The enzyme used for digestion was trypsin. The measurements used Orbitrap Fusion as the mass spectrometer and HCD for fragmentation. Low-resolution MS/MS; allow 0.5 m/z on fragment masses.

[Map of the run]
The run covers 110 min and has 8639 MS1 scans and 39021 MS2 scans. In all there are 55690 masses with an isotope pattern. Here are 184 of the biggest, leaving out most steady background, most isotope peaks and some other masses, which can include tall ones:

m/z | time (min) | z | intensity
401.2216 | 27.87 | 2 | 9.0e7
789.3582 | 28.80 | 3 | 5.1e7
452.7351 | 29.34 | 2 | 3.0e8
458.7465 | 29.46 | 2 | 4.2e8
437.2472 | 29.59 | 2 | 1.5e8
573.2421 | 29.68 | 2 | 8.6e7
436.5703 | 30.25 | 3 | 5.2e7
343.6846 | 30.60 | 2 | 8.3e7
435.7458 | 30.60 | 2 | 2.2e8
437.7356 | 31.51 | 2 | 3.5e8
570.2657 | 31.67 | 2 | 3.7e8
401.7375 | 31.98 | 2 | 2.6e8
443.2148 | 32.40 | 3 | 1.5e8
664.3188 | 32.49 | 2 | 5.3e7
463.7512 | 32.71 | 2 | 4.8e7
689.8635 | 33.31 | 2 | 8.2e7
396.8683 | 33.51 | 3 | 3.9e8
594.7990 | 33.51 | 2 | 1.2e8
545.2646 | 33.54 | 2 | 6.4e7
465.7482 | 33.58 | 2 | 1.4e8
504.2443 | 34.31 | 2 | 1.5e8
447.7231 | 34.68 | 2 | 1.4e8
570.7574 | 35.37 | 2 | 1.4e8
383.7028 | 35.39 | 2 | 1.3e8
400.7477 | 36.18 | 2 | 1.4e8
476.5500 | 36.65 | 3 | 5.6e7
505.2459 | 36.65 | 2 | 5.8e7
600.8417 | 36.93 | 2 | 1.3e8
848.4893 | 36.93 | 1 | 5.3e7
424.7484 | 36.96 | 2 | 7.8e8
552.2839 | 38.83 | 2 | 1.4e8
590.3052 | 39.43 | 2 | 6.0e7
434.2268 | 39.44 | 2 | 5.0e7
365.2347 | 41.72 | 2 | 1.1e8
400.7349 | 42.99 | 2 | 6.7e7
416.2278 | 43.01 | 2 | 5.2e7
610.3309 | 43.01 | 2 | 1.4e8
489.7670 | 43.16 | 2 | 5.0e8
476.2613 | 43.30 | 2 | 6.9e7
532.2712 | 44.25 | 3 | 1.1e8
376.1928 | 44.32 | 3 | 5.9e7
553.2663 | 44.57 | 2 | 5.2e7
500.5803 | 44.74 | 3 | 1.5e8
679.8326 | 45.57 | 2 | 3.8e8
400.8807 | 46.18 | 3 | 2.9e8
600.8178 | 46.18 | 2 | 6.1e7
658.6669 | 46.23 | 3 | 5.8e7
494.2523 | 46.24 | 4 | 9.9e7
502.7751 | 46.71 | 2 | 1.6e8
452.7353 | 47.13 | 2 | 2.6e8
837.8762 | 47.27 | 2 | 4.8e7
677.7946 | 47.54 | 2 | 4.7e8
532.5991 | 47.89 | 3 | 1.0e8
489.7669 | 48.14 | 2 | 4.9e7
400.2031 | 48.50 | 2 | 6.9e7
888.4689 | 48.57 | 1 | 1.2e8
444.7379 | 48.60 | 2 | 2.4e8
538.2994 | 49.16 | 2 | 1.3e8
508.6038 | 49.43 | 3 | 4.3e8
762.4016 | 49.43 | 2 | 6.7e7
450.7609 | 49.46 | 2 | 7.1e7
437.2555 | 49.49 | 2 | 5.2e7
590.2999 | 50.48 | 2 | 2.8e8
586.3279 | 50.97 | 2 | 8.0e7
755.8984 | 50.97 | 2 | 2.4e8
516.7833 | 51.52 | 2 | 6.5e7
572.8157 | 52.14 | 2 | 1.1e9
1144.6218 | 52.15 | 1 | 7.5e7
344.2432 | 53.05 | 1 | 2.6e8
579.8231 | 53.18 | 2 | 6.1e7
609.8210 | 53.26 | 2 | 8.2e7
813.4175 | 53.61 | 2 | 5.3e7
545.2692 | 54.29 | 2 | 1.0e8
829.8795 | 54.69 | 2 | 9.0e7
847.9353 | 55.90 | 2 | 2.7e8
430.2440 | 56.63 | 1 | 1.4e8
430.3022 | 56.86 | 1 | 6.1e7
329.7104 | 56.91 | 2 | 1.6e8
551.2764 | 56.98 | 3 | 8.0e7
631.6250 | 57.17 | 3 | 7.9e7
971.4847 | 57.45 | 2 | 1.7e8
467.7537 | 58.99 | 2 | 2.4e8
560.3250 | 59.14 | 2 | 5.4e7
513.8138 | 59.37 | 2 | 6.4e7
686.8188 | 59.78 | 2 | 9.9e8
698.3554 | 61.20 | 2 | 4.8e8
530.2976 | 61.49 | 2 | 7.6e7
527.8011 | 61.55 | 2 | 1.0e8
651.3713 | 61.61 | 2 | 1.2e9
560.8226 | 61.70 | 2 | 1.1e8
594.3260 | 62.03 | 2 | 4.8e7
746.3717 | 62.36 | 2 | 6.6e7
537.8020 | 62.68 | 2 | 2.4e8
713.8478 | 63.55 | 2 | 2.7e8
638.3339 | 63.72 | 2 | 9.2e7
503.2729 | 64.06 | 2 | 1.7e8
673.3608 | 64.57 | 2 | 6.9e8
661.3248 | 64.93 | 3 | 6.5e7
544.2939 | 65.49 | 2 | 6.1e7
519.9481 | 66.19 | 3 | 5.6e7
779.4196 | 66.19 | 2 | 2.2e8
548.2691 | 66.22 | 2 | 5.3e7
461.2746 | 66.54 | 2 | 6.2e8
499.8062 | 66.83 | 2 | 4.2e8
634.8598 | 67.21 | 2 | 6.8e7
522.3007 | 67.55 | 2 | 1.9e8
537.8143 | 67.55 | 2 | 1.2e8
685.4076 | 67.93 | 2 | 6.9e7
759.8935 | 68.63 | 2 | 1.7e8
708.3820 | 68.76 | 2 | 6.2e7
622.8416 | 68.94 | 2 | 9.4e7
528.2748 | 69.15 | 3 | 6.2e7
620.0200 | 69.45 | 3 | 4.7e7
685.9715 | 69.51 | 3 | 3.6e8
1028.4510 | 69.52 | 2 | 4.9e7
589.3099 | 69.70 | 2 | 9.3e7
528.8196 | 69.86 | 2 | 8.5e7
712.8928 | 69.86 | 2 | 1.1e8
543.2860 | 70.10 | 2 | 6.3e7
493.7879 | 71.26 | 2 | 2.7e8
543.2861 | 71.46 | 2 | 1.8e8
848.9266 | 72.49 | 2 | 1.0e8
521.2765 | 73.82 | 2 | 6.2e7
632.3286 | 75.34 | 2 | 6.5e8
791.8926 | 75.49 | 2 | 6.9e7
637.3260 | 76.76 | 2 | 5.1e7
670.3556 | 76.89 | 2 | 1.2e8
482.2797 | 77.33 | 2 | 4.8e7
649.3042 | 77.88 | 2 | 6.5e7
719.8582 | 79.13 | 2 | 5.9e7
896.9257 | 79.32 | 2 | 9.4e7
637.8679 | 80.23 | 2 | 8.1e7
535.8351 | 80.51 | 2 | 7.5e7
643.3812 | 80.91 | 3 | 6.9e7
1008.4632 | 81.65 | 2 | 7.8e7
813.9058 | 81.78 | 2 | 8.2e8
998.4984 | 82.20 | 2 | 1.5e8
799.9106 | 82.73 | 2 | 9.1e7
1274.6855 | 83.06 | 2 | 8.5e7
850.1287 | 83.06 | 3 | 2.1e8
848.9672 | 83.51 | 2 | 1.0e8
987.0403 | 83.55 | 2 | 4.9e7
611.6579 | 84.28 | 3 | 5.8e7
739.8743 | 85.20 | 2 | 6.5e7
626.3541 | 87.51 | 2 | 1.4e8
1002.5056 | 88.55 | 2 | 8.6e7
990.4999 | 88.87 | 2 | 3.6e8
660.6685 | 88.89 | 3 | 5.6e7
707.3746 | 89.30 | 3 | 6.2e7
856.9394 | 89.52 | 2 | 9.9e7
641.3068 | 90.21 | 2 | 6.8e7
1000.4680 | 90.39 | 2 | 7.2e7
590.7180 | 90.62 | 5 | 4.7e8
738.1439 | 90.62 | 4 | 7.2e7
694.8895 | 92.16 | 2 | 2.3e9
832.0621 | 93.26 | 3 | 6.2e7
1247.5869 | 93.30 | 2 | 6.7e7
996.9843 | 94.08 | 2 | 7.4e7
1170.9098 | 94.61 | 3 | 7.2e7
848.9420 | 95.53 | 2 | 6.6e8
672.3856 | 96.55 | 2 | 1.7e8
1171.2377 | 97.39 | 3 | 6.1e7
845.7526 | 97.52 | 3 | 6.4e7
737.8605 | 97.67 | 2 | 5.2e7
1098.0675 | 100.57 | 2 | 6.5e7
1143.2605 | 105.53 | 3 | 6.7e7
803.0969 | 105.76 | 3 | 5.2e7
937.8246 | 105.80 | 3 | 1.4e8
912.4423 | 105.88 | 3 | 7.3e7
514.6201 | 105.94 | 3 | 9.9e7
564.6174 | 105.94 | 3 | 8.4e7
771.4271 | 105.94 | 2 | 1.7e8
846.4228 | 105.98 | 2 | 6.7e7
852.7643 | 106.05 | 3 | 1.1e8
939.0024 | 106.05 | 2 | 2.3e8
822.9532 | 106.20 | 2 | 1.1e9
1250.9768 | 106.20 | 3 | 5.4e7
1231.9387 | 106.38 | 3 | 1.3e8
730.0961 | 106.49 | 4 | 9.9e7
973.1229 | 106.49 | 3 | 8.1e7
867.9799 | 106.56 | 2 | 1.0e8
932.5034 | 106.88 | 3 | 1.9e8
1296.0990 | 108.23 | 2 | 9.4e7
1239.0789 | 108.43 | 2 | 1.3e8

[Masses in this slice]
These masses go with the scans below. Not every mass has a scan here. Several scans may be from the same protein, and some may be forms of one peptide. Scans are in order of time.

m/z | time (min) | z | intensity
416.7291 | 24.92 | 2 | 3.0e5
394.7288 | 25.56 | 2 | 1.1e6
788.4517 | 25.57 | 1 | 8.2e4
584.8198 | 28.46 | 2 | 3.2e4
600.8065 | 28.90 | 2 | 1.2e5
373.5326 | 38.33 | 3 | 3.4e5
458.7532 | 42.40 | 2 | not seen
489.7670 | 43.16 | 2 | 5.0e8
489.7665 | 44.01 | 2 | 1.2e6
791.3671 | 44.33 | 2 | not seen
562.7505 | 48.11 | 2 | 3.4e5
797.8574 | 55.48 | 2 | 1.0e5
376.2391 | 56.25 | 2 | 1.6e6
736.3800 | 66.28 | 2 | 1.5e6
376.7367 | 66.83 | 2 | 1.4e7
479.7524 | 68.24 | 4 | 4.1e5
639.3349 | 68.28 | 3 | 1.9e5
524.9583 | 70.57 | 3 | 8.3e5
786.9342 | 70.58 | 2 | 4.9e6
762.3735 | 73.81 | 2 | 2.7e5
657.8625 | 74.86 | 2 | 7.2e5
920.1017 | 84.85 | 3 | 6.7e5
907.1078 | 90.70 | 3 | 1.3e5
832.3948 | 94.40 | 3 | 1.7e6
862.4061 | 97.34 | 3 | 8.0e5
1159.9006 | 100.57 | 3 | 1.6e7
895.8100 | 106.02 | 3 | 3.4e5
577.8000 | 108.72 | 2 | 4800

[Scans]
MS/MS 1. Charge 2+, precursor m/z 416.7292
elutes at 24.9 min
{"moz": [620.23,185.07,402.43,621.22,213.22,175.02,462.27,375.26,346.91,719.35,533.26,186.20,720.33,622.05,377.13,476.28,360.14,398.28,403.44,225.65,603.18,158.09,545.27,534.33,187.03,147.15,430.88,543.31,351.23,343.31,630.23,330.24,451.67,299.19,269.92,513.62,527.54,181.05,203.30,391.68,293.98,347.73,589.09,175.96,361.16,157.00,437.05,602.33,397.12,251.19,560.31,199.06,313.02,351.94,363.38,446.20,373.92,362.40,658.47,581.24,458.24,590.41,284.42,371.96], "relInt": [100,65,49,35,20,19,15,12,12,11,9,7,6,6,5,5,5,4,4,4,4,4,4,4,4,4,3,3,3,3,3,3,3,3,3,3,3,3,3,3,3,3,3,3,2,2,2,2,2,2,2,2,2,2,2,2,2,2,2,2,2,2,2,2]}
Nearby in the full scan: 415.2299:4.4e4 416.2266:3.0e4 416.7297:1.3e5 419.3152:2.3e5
Proposed peptides:
1) LVSGVSDR (confidence 99%)
Explained peaks: y(6) (620.23); a(2) (185.07); y(6) 13C (621.22); b(2) (213.22); y(1) (175.02); y(7) (719.35); y(5) (533.26); y(7) 13C (720.33); y(3) (377.13); y(4) (476.28); y(1)-NH3 (158.09); y(5) 13C (534.33); b(6) (543.31); y(6)-H2O (602.33); y(4)-H2O (458.24)

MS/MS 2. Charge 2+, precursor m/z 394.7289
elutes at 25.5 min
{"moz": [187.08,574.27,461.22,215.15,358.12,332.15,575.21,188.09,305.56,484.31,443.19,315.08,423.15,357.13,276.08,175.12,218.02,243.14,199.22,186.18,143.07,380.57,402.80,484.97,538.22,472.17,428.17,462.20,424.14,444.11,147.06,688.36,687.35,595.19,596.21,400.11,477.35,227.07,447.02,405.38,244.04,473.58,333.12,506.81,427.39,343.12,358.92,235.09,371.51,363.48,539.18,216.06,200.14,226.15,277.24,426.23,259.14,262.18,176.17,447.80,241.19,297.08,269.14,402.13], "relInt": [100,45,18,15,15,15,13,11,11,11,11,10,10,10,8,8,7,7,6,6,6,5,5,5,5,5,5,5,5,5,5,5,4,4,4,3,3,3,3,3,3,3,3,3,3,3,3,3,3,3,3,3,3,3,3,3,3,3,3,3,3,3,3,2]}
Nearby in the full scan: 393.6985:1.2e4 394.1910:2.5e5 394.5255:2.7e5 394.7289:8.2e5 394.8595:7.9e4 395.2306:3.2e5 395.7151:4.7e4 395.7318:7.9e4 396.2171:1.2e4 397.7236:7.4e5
Proposed peptides:
1) TIIQGEK (confidence 95%)
Explained peaks: a(2) (187.08); y(5) (574.27); y(4) (461.22); b(2) (215.15); y(5) 13C (575.21); y(4)-H2O (443.19); y(3)-H2O (315.08); y(2) (276.08); y(4) 13C (462.20); y(1) (147.06); y(6) (687.35); y(2)-NH3 (259.14)

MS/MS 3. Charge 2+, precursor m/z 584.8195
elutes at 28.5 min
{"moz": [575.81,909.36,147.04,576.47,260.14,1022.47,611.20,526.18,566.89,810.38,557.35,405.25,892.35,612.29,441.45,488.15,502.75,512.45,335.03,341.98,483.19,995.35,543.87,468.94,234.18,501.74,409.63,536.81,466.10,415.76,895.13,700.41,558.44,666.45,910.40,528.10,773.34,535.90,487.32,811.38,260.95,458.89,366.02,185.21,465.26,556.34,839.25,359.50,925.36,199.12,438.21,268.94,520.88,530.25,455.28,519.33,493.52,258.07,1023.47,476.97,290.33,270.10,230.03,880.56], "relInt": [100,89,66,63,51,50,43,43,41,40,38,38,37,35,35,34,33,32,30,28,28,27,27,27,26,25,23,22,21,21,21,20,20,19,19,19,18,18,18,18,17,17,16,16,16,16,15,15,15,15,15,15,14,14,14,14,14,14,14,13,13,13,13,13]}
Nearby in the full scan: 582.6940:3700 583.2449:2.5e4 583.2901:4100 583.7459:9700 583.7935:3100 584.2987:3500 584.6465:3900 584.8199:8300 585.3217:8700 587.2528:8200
Proposed peptides:
1) NPRSPEEVIK (confidence 80%)
Explained peaks: precursor-H2O++ (575.81); b(8) (909.36); y(1) (147.04); y(2) (260.14); b(9) (1022.47); b(7) (810.38); b(8)-NH3 (892.35); y(4) (488.15); b(8) 13C (910.40); b(7) 13C (811.38); b(4)-NH3 (438.21); b(4) or b(8)++ (455.28); b(9) 13C (1023.47)

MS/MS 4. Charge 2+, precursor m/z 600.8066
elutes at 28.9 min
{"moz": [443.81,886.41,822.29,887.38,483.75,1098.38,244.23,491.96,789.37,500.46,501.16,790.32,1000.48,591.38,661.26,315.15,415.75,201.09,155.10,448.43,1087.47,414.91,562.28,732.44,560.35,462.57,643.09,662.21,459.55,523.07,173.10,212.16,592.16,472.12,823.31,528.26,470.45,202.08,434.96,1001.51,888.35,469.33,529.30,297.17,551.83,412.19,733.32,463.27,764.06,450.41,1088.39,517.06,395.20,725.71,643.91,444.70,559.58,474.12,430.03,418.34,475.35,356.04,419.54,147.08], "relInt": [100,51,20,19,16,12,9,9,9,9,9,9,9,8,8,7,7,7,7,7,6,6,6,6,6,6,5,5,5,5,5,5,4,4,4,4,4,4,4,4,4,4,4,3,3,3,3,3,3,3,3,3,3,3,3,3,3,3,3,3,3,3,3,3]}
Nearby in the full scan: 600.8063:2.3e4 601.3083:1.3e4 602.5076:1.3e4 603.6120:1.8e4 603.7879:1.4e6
Proposed peptides:
1) LSNPGAVM[Oxidation]GNPK (confidence 99%)
Explained peaks: y(9)++ (443.81); y(9) (886.41); y(9) 13C (887.38); y(2) (244.23); y(8) (789.37); y(10)++ (501.16); y(10) (1000.48); y(6) (661.26); b(3) (315.15); b(2) (201.09); y(11) (1087.47); y(5) (562.28); y(7) (732.44); a(2) (173.10); y(10) 13C (1001.51); b(5) (469.33); b(3)-H2O (297.17); b(4) (412.19); y(7) 13C (733.32); y(11) 13C (1088.39); y(1) (147.08)

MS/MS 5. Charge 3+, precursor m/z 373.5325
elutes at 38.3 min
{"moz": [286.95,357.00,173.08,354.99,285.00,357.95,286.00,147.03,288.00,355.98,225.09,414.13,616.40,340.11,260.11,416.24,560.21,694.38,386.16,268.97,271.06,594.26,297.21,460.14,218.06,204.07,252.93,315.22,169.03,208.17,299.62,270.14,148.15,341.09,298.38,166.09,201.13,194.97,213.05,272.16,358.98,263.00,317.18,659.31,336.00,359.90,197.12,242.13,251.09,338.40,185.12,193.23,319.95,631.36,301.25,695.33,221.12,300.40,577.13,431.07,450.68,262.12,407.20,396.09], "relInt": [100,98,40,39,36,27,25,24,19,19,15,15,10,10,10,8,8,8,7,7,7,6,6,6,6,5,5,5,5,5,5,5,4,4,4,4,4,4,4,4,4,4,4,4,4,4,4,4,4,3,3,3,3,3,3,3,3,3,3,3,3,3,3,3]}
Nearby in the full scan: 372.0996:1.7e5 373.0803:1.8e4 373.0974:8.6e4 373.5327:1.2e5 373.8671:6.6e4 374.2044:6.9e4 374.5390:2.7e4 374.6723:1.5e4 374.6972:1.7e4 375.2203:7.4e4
Proposed peptides:
1) SLSHDYGVLK (confidence 80%)
Explained peaks: a(2) (173.08); y(1) (147.03); y(2) (260.11); y(4) (416.24); y(6) (694.38); b(2) (201.13); y(2)-H2O (242.13); y(6) 13C (695.33)

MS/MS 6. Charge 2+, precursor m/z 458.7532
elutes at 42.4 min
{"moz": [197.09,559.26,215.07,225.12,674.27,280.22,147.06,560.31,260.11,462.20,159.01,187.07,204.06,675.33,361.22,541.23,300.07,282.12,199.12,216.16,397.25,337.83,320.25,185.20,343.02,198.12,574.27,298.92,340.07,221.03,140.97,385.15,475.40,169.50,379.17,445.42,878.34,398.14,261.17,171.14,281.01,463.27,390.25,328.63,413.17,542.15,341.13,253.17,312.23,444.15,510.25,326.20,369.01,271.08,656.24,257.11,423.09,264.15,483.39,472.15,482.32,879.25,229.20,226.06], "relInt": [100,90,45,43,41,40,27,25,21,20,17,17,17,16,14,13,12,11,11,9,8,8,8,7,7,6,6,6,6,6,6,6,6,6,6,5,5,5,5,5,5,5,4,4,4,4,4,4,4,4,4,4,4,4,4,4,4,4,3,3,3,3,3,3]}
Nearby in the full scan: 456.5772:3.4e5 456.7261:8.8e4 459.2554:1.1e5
Proposed peptides:
1) EIDPTTIK (confidence 90%)
Explained peaks: y(5) (559.26); a(2) (215.07); b(2)-H2O (225.12); y(6) (674.27); y(5)++ (280.22); y(1) (147.06); y(5) 13C (560.31); y(2) (260.11); y(4) (462.20); y(6) 13C (675.33); y(3) (361.22); y(5)-H2O (541.23); y(6)++ (337.83); b(3)-H2O (340.07); y(4) 13C (463.27); y(4)-H2O (444.15); y(6)-H2O (656.24)

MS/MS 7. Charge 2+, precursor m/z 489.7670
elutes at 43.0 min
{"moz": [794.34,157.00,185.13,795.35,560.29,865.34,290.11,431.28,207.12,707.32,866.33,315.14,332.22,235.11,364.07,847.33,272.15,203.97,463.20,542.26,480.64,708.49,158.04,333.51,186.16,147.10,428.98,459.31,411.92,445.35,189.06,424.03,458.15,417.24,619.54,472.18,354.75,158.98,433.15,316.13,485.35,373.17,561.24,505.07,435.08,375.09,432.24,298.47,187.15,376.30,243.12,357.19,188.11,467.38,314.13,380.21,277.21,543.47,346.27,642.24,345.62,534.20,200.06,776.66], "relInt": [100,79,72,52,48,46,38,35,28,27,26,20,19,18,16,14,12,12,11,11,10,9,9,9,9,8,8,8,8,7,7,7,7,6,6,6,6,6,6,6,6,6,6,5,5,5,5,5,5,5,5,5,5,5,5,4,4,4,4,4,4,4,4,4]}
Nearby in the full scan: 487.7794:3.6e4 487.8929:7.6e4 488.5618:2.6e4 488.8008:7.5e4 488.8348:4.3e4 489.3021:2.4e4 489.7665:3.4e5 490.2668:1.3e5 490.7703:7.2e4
Proposed peptides:
1) IASTTPNFK (confidence 80%)
Explained peaks: y(7) (794.34); a(2) (157.00); b(2) (185.13); y(7) 13C (795.35); y(8) (865.34); y(6) (707.32); y(8) 13C (866.33); y(8)-H2O (847.33); b(3) (272.15); precursor-H2O++ (480.64); y(6) 13C (708.49); y(1) (147.10); y(8)++ (433.15); b(4) (373.17)

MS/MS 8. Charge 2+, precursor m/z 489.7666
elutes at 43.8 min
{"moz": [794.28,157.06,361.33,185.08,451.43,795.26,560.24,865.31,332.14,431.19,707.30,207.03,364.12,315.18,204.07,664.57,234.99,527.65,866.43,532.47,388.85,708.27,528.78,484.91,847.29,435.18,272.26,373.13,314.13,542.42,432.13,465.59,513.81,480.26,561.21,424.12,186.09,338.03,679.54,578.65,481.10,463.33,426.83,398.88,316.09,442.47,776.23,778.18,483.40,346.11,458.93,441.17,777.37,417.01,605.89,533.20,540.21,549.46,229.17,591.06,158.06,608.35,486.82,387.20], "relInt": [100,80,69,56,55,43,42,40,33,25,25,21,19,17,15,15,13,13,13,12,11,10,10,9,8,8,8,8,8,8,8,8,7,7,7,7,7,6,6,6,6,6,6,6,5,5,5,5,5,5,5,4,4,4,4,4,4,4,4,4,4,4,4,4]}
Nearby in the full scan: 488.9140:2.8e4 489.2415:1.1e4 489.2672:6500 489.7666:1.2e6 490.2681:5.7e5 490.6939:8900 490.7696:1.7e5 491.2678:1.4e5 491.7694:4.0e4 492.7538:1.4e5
Proposed peptides:
1) IASTTPNFK (confidence 40%)
Explained peaks: y(7) (794.28); a(2) (157.06); b(2) (185.08); y(7) 13C (795.26); y(8) (865.31); y(6) (707.30); y(8) 13C (866.43); y(7)-H2O++ (388.85); y(6) 13C (708.27); y(8)-H2O (847.29); b(3) (272.26); b(4) (373.13); y(7)-H2O (776.23)

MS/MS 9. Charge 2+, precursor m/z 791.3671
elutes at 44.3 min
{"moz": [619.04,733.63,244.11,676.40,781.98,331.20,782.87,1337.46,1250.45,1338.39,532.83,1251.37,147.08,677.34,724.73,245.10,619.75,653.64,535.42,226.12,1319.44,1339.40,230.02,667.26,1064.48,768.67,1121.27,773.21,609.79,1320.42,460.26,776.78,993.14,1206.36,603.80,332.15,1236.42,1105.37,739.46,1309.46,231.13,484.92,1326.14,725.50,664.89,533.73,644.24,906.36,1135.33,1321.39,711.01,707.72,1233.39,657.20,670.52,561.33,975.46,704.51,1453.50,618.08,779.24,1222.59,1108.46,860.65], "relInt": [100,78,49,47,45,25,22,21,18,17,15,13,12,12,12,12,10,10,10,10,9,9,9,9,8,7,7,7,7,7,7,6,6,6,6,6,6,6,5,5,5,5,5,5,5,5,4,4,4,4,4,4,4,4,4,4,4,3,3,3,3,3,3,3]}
Proposed peptides:
1) NESEPSEMKAM[Oxidation]ALK with an M+1 precursor (confidence 85%)
2) NESEPSEM[Oxidation]KAMALK with an M+1 precursor (confidence 10%)
Explained peaks, assuming the first: y(13)++ (733.63); b(2) (244.11); precursor-H2O++ (781.98); y(3) (331.20); y(12) (1337.46); b(11) (1250.45); y(12) 13C (1338.39); b(11) 13C (1251.37); y(1) (147.08); y(6) (677.34); y(13)-H2O++ (724.73); b(2)-H2O (226.12); b(7) (773.21); b(6) (644.24); b(11)-NH3 (1233.39); y(10)++ (561.33)

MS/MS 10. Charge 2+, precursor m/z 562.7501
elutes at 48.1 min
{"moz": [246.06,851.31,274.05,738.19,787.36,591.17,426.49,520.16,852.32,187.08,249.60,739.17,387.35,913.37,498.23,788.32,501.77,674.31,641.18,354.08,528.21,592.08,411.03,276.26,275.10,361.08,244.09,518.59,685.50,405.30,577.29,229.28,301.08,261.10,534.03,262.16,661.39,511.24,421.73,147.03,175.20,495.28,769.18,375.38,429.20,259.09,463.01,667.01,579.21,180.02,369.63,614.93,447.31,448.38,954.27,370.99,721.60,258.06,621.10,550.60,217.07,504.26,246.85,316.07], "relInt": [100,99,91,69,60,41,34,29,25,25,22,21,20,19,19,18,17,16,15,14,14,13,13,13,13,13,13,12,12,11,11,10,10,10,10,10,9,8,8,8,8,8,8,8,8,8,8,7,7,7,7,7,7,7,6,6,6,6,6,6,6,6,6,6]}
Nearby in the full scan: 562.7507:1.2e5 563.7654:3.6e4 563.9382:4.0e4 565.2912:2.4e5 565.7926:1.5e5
Proposed peptides:
1) IC[Carbamidomethyl]EMGEVMR (confidence 85%)
Explained peaks: a(2) (246.06); y(7) (851.31); b(2) (274.05); y(5) or b(5) (591.17); y(7)++ (426.49); y(7) 13C (852.32); y(3) (405.30); b(4) or y(4) (534.03); y(1) (175.20)

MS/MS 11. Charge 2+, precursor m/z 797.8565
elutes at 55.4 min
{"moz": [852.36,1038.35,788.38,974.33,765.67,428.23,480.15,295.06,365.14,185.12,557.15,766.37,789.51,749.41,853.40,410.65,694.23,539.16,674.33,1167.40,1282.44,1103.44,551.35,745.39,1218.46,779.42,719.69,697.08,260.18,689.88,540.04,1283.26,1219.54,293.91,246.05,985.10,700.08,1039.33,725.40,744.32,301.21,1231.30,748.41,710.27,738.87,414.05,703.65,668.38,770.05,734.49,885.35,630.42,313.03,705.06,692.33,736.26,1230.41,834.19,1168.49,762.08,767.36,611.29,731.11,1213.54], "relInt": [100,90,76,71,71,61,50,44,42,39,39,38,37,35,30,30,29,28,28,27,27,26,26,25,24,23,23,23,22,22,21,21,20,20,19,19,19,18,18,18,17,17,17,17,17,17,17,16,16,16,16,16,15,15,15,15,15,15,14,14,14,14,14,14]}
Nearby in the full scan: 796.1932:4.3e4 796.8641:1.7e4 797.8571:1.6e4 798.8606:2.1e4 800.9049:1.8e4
Proposed peptides:
1) PSQDEWGTTLDAM[Oxidation]K (confidence 99%)
Explained peaks: y(8) (852.36); y(9) (1038.35); precursor-H2O++ (788.38); b(4) (428.23); y(4) (480.15); b(3)-H2O (295.06); y(3) (365.14); b(2) (185.12); b(5) (557.15); y(13)++ (749.41); y(8) 13C (853.40); y(6) (694.23); b(5)-H2O (539.16); y(10) (1167.40); y(11) (1282.44); y(11) 13C (1283.26); y(2) (293.91); y(9) 13C (1039.33); b(3) (313.03); b(11) (1230.41); y(10) 13C (1168.49); b(11)-NH3 (1213.54)

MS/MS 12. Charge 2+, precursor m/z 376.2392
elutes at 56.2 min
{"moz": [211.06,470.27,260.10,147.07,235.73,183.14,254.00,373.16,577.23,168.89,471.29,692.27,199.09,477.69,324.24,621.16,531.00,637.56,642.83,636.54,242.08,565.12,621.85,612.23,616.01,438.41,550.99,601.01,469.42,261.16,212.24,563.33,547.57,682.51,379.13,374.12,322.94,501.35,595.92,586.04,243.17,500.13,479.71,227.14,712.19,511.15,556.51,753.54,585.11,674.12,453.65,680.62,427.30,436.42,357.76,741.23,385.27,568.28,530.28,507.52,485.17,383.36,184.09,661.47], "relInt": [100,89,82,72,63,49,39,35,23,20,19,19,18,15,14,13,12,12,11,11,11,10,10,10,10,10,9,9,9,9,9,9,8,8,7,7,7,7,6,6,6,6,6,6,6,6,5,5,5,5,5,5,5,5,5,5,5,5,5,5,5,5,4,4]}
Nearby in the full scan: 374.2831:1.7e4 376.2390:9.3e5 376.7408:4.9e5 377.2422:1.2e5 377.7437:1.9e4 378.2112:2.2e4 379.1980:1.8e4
Proposed peptides:
1) [Gln->pyro-Glu]-QVAPLLK (confidence 98%)
Explained peaks: b(2) (211.06); y(4) (470.27); y(2) (260.10); y(1) (147.07); y(4)++ (235.73); a(2) (183.14); a(3) (254.00); y(3) (373.16); y(4) 13C (471.29); y(2)-H2O (242.08); b(4) (379.13); y(3) 13C (374.12)

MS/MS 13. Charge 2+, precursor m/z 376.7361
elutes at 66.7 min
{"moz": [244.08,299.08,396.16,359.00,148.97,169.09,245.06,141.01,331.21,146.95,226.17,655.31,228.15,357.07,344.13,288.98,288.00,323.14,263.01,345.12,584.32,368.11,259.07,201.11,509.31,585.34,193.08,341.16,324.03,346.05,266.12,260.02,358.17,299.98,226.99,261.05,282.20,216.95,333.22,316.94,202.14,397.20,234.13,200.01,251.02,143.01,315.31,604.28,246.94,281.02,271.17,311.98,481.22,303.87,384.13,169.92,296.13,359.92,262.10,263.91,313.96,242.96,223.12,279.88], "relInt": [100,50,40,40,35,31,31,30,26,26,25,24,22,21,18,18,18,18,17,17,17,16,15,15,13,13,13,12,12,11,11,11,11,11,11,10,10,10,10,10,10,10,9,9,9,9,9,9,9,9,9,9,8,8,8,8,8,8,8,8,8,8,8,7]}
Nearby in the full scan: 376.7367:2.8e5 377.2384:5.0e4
Proposed peptides:
1) LNAIPPK (confidence 60%)
Explained peaks: y(2) (244.08); b(3) (299.08); y(1) (146.95); b(2) (228.15); y(3)-H2O (323.14); b(5) (509.31); y(3) (341.16); b(3)-NH3 (282.20); a(2) (200.01); b(3)-H2O (281.02); a(3) (271.17)

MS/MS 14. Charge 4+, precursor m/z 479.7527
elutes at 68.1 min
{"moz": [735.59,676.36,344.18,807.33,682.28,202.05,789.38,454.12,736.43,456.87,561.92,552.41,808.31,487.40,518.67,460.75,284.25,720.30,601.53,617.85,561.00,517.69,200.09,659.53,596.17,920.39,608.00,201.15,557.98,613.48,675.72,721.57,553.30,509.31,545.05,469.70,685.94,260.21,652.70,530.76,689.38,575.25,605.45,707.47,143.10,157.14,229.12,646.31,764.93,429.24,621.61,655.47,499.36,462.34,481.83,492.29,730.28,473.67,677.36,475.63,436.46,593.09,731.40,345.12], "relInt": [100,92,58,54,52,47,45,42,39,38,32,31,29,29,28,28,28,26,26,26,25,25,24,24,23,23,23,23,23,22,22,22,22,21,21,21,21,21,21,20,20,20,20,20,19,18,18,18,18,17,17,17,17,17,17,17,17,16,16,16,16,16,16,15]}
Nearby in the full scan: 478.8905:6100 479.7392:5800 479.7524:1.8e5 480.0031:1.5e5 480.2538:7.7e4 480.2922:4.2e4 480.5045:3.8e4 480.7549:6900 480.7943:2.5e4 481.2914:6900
Proposed peptides:
1) LDDLPGALSNLSDLHAHK (confidence 99%)
Explained peaks: b(3) (344.18); y(7) (807.33); b(7) (682.28); y(7) 13C (808.31); y(2) (284.25); y(6) (720.30); y(11)++ (617.85); y(9)++ (517.69); y(8) (920.39); y(5) (605.45); b(2) (229.12); y(4) (492.29); y(14)++ (730.28)

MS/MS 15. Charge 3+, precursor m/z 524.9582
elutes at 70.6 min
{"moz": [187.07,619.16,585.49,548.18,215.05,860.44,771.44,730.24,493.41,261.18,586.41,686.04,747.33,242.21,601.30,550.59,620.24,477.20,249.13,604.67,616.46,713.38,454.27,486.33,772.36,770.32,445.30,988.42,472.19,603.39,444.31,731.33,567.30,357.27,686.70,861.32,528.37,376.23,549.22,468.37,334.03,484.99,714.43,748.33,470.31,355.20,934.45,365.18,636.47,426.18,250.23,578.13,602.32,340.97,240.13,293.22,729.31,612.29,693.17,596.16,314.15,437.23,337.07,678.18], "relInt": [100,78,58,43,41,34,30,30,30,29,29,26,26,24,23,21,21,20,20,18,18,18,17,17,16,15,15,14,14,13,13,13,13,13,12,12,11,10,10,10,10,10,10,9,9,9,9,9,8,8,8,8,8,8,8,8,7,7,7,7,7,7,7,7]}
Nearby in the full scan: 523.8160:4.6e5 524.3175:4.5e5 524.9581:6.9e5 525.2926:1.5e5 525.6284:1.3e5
Proposed peptides:
1) IKETLIQQSQEQK (confidence 95%)
2) IKETLQIQSQEQK (confidence 5%)
Explained peaks, assuming the first: y(5) (619.16); b(10)++ or b(5) (585.49); y(12)++ (730.24); y(6) (747.33); b(2) (242.21); y(5)-H2O (601.30); y(5) 13C (620.24); b(4)-H2O (454.27); y(8) (988.42); b(4) (472.19); b(5)-H2O (567.30); y(6) 13C (748.33); b(5)++ (293.22); y(6)-H2O (729.31)

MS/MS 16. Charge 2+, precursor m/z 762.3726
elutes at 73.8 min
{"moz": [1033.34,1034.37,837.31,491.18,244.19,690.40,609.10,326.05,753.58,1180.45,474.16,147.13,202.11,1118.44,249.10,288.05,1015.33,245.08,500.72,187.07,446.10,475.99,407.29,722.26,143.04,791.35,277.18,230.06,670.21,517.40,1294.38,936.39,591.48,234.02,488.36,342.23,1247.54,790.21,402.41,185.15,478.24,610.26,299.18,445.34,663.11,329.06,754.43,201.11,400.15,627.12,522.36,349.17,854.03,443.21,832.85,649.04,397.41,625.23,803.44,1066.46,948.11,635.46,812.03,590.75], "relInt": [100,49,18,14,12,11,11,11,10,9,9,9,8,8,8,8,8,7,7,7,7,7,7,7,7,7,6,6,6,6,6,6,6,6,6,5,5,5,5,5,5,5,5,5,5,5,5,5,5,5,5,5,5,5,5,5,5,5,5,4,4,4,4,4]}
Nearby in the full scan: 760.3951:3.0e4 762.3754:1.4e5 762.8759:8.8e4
Proposed peptides:
1) AASNFPVDLSDYPK (confidence 99%)
Explained peaks: y(9) (1033.34); y(9) 13C (1034.37); y(7) (837.31); b(5) (491.18); y(2) (244.19); y(5) (609.10); b(4)-H2O (326.05); precursor-H2O++ (753.58); y(10) (1180.45); b(5)-NH3 (474.16); y(1) (147.13); a(3) (202.11); y(3) (407.29); y(6) (722.26); b(2) (143.04); b(3) (230.06); b(7)-NH3 (670.21); y(9)++ (517.40); y(8) (936.39); y(5) 13C (610.26); y(4) (522.36); y(10)++ (590.75)

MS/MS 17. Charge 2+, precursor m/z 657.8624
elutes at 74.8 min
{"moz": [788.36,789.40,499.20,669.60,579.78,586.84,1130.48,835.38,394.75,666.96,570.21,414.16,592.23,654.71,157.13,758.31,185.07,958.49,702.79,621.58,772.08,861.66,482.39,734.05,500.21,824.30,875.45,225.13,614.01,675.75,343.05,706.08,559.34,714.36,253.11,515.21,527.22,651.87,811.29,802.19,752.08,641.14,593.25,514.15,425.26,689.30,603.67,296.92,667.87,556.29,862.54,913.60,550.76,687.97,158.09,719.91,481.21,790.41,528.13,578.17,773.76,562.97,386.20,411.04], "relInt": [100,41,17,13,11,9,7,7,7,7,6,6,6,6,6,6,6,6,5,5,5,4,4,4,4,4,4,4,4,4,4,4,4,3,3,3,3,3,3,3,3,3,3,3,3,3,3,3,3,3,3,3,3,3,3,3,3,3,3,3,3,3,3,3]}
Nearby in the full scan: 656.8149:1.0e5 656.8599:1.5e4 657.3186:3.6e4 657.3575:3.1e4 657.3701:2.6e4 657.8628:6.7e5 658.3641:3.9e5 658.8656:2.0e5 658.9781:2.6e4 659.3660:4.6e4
Proposed peptides: no reliable match

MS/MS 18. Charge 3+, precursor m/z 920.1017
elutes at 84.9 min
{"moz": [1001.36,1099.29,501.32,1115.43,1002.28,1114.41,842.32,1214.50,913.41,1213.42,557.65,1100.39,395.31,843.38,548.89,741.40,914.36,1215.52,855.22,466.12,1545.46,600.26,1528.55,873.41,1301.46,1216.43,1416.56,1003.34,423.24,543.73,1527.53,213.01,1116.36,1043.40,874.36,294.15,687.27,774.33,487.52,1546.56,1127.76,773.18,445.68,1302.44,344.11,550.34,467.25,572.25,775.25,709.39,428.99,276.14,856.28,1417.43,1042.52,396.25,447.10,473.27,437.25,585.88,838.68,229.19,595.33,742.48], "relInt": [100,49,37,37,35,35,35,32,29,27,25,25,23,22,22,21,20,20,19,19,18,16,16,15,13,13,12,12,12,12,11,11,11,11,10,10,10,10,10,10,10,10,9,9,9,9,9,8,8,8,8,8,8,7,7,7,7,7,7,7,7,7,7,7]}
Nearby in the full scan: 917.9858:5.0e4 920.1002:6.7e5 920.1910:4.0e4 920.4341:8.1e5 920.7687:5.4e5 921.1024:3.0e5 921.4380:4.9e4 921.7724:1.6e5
Proposed peptides: none found

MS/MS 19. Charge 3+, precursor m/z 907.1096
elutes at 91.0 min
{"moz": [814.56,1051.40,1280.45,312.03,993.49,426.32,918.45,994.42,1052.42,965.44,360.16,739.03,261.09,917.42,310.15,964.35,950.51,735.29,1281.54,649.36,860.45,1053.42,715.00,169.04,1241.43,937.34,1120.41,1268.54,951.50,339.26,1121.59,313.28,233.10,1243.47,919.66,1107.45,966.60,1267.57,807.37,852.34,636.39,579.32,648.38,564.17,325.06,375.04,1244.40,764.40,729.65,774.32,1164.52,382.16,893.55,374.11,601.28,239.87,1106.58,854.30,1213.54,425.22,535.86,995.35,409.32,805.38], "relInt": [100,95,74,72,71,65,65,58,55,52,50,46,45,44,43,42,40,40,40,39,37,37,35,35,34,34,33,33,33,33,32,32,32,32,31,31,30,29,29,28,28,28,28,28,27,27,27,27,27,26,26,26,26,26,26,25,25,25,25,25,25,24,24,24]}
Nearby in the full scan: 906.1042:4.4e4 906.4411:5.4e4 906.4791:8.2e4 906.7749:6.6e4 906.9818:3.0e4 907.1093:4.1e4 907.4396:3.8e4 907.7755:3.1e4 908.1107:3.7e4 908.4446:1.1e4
Proposed peptides:
1) MEILMTVSKFASIC[Carbamidomethyl]TM[Oxidation]GANASALEK (confidence 40%)
2) MEILM[Oxidation]TVSKFASIC[Carbamidomethyl]TMGANASALEK (confidence 5%)
Explained peaks, assuming the first: b(19)++ or y(20)++ (1051.40); b(2) (261.09); y(14)++ (735.29); y(9) (860.45); y(12) (1268.54); a(2) (233.10); b(3) (374.11); y(6)-NH3 or b(5)-NH3 (601.28); b(23)-H2O++ (1213.54)

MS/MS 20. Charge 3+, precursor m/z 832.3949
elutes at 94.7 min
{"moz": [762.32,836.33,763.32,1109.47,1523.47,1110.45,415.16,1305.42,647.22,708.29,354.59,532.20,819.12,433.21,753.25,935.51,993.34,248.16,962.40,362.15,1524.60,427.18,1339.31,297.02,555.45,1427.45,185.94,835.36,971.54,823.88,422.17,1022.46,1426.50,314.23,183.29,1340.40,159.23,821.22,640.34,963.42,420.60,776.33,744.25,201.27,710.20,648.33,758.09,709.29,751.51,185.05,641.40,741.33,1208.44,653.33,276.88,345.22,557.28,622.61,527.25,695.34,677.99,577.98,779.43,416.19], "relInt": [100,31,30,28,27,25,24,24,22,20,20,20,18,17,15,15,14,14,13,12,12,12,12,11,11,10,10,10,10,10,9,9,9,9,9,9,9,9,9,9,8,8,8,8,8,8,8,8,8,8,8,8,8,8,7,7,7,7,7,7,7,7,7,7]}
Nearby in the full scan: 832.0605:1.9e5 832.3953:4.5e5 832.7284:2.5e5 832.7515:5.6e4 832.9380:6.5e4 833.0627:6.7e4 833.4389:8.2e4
Proposed peptides:
1) GGC[Carbamidomethyl]ASVIVSLTTQC[Carbamidomethyl]PQDPTPYSR with an M+1 precursor (confidence 25%)
Explained peaks: b(5)-H2O (415.16); b(6) (532.20); b(5) (433.21); y(7) (835.36); y(18)-H2O++ (1022.46); y(13)++ (776.33); b(8) (744.25); b(5)-H2O 13C (416.19)

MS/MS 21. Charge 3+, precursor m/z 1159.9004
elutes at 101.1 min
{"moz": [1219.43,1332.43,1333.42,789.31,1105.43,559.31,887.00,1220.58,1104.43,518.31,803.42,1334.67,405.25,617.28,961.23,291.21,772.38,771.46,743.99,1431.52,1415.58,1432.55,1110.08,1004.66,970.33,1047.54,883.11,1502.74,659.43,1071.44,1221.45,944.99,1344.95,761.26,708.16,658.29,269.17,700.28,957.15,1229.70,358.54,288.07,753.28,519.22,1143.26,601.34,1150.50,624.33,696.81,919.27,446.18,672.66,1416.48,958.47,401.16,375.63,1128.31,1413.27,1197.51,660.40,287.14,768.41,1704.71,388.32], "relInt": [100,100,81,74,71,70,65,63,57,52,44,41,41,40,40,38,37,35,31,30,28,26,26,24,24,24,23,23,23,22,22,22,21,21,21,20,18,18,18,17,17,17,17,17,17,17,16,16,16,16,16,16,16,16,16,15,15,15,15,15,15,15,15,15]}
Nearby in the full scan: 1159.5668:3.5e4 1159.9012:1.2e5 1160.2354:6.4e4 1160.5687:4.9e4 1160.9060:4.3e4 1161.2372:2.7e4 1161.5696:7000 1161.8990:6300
Proposed peptides:
1) LGAFGLTEPNAGTDAAGQTTTAVLDGDEWVLNGSK with an M+1 precursor (confidence 90%)
Explained peaks: y(11) (1219.43); y(12) (1332.43); y(12) 13C (1333.42); b(8) (789.31); b(6) (559.31); b(19)++ (887.00); y(11) 13C (1220.58); y(10) (1104.43); y(5) (518.31); y(7) (803.42); y(4) (405.25); y(6) (617.28); y(3) (291.21); b(17)++ (772.38); b(16)++ (743.99); y(13) (1431.52); b(15) (1415.58); y(13) 13C (1432.55); y(9) (1047.54); y(14) (1502.74); b(11) (1071.44); y(27)++ (1344.95); a(8) (761.26); b(13) (1229.70); y(5) 13C (519.22); b(5) (446.18); b(15) 13C (1416.48); y(18)-H2O++ (958.47); b(12) (1128.31); y(16) (1704.71)

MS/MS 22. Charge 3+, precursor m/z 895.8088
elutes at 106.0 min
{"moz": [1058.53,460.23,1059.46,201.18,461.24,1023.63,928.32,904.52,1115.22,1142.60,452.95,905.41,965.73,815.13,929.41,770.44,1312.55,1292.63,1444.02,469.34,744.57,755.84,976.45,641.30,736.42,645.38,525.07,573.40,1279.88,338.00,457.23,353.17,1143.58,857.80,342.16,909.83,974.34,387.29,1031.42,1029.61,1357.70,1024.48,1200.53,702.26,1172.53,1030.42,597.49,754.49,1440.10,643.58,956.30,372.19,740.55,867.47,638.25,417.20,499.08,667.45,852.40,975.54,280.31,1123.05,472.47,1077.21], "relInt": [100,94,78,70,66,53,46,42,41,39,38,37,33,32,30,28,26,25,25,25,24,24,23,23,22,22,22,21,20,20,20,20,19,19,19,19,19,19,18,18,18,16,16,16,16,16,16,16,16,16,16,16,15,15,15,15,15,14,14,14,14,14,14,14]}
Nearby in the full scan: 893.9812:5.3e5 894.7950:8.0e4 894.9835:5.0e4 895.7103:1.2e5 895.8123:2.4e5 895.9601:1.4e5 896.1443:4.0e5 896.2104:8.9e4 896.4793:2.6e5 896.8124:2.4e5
Proposed peptides:
1) DINNIADDLLFEGLLTPEGTQIRK (confidence 90%)
Explained peaks: y(19)++ (1058.53); a(2) (201.18); y(8) (928.32); y(20)++ (1115.22); y(10) (1142.60); y(17)++ (965.73); y(8) 13C (929.41); y(12) (1312.55); b(6) (641.30); y(5) (645.38); b(4) (457.23); y(10) 13C (1143.58); y(9) (1029.61); y(6) (702.26); y(21)++ (1172.53)

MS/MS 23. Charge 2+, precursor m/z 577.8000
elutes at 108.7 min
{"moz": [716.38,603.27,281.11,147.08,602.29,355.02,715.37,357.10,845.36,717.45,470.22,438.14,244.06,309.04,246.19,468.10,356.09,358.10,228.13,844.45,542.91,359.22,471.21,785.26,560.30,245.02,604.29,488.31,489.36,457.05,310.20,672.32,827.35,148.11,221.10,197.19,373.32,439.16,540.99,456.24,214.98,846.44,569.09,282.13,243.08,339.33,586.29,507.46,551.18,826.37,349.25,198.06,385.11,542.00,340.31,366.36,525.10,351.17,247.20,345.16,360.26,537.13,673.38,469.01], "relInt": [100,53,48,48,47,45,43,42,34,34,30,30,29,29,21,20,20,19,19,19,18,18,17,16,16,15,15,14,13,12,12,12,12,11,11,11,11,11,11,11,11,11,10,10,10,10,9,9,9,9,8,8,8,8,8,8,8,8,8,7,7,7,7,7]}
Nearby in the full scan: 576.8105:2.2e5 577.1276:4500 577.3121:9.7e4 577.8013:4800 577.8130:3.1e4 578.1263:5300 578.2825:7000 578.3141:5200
Proposed peptides:
1) VLFPVC[Carbamidomethyl]EYK (confidence 15%)
2) RASC[Carbamidomethyl]QLPHGK with an M+1 precursor (confidence 10%)
Explained peaks, assuming the first: b(6) (716.38); y(1) (147.08); b(7) (845.36); b(6) 13C (717.45); b(7)-H2O (827.35); b(7) 13C (846.44); precursor-H2O++ (569.09)

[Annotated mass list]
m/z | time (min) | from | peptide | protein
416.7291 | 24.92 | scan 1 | LVSGVSDR | -
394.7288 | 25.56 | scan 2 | TIIQGEK | -
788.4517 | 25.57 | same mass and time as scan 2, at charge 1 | TIIQGEK | -
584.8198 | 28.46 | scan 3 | NPRSPEEVIK (uncertain) | -
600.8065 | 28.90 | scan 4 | LSNPGAVM[Oxidation]GNPK | -
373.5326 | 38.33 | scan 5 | SLSHDYGVLK (uncertain) | -
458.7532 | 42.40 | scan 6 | EIDPTTIK | -
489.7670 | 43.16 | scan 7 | IASTTPNFK (uncertain) | -
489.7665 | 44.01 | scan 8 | IASTTPNFK (only a guess) | -
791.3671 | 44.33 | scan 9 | NESEPSEMKAM[Oxidation]ALK with an M+1 precursor (site uncertain) | -
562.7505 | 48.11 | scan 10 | IC[Carbamidomethyl]EMGEVMR | -
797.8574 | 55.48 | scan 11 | PSQDEWGTTLDAM[Oxidation]K | -
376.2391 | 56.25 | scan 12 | [Gln->pyro-Glu]-QVAPLLK | -
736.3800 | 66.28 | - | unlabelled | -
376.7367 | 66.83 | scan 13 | LNAIPPK (uncertain) | -
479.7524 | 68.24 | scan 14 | LDDLPGALSNLSDLHAHK | -
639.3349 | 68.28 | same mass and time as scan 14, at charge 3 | LDDLPGALSNLSDLHAHK | -
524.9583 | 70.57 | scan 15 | IKETLIQQSQEQK | -
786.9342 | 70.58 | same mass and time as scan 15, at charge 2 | IKETLIQQSQEQK | -
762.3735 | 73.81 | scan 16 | AASNFPVDLSDYPK | -
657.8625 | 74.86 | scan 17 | unlabelled | -
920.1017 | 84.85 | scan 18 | unlabelled | -
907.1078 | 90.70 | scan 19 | MEILMTVSKFASIC[Carbamidomethyl]TM[Oxidation]GANASALEK (only a guess) | -
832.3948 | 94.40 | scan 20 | GGC[Carbamidomethyl]ASVIVSLTTQC[Carbamidomethyl]PQDPTPYSR with an M+1 precursor (only a guess) | -
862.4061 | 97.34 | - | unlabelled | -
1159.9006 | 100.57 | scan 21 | LGAFGLTEPNAGTDAAGQTTTAVLDGDEWVLNGSK with an M+1 precursor | Acyl-CoA dehydrogenase, C-terminal domain protein (D6GPX1)
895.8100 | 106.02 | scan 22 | DINNIADDLLFEGLLTPEGTQIRK | -
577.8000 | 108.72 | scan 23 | VLFPVC[Carbamidomethyl]EYK (only a guess) | -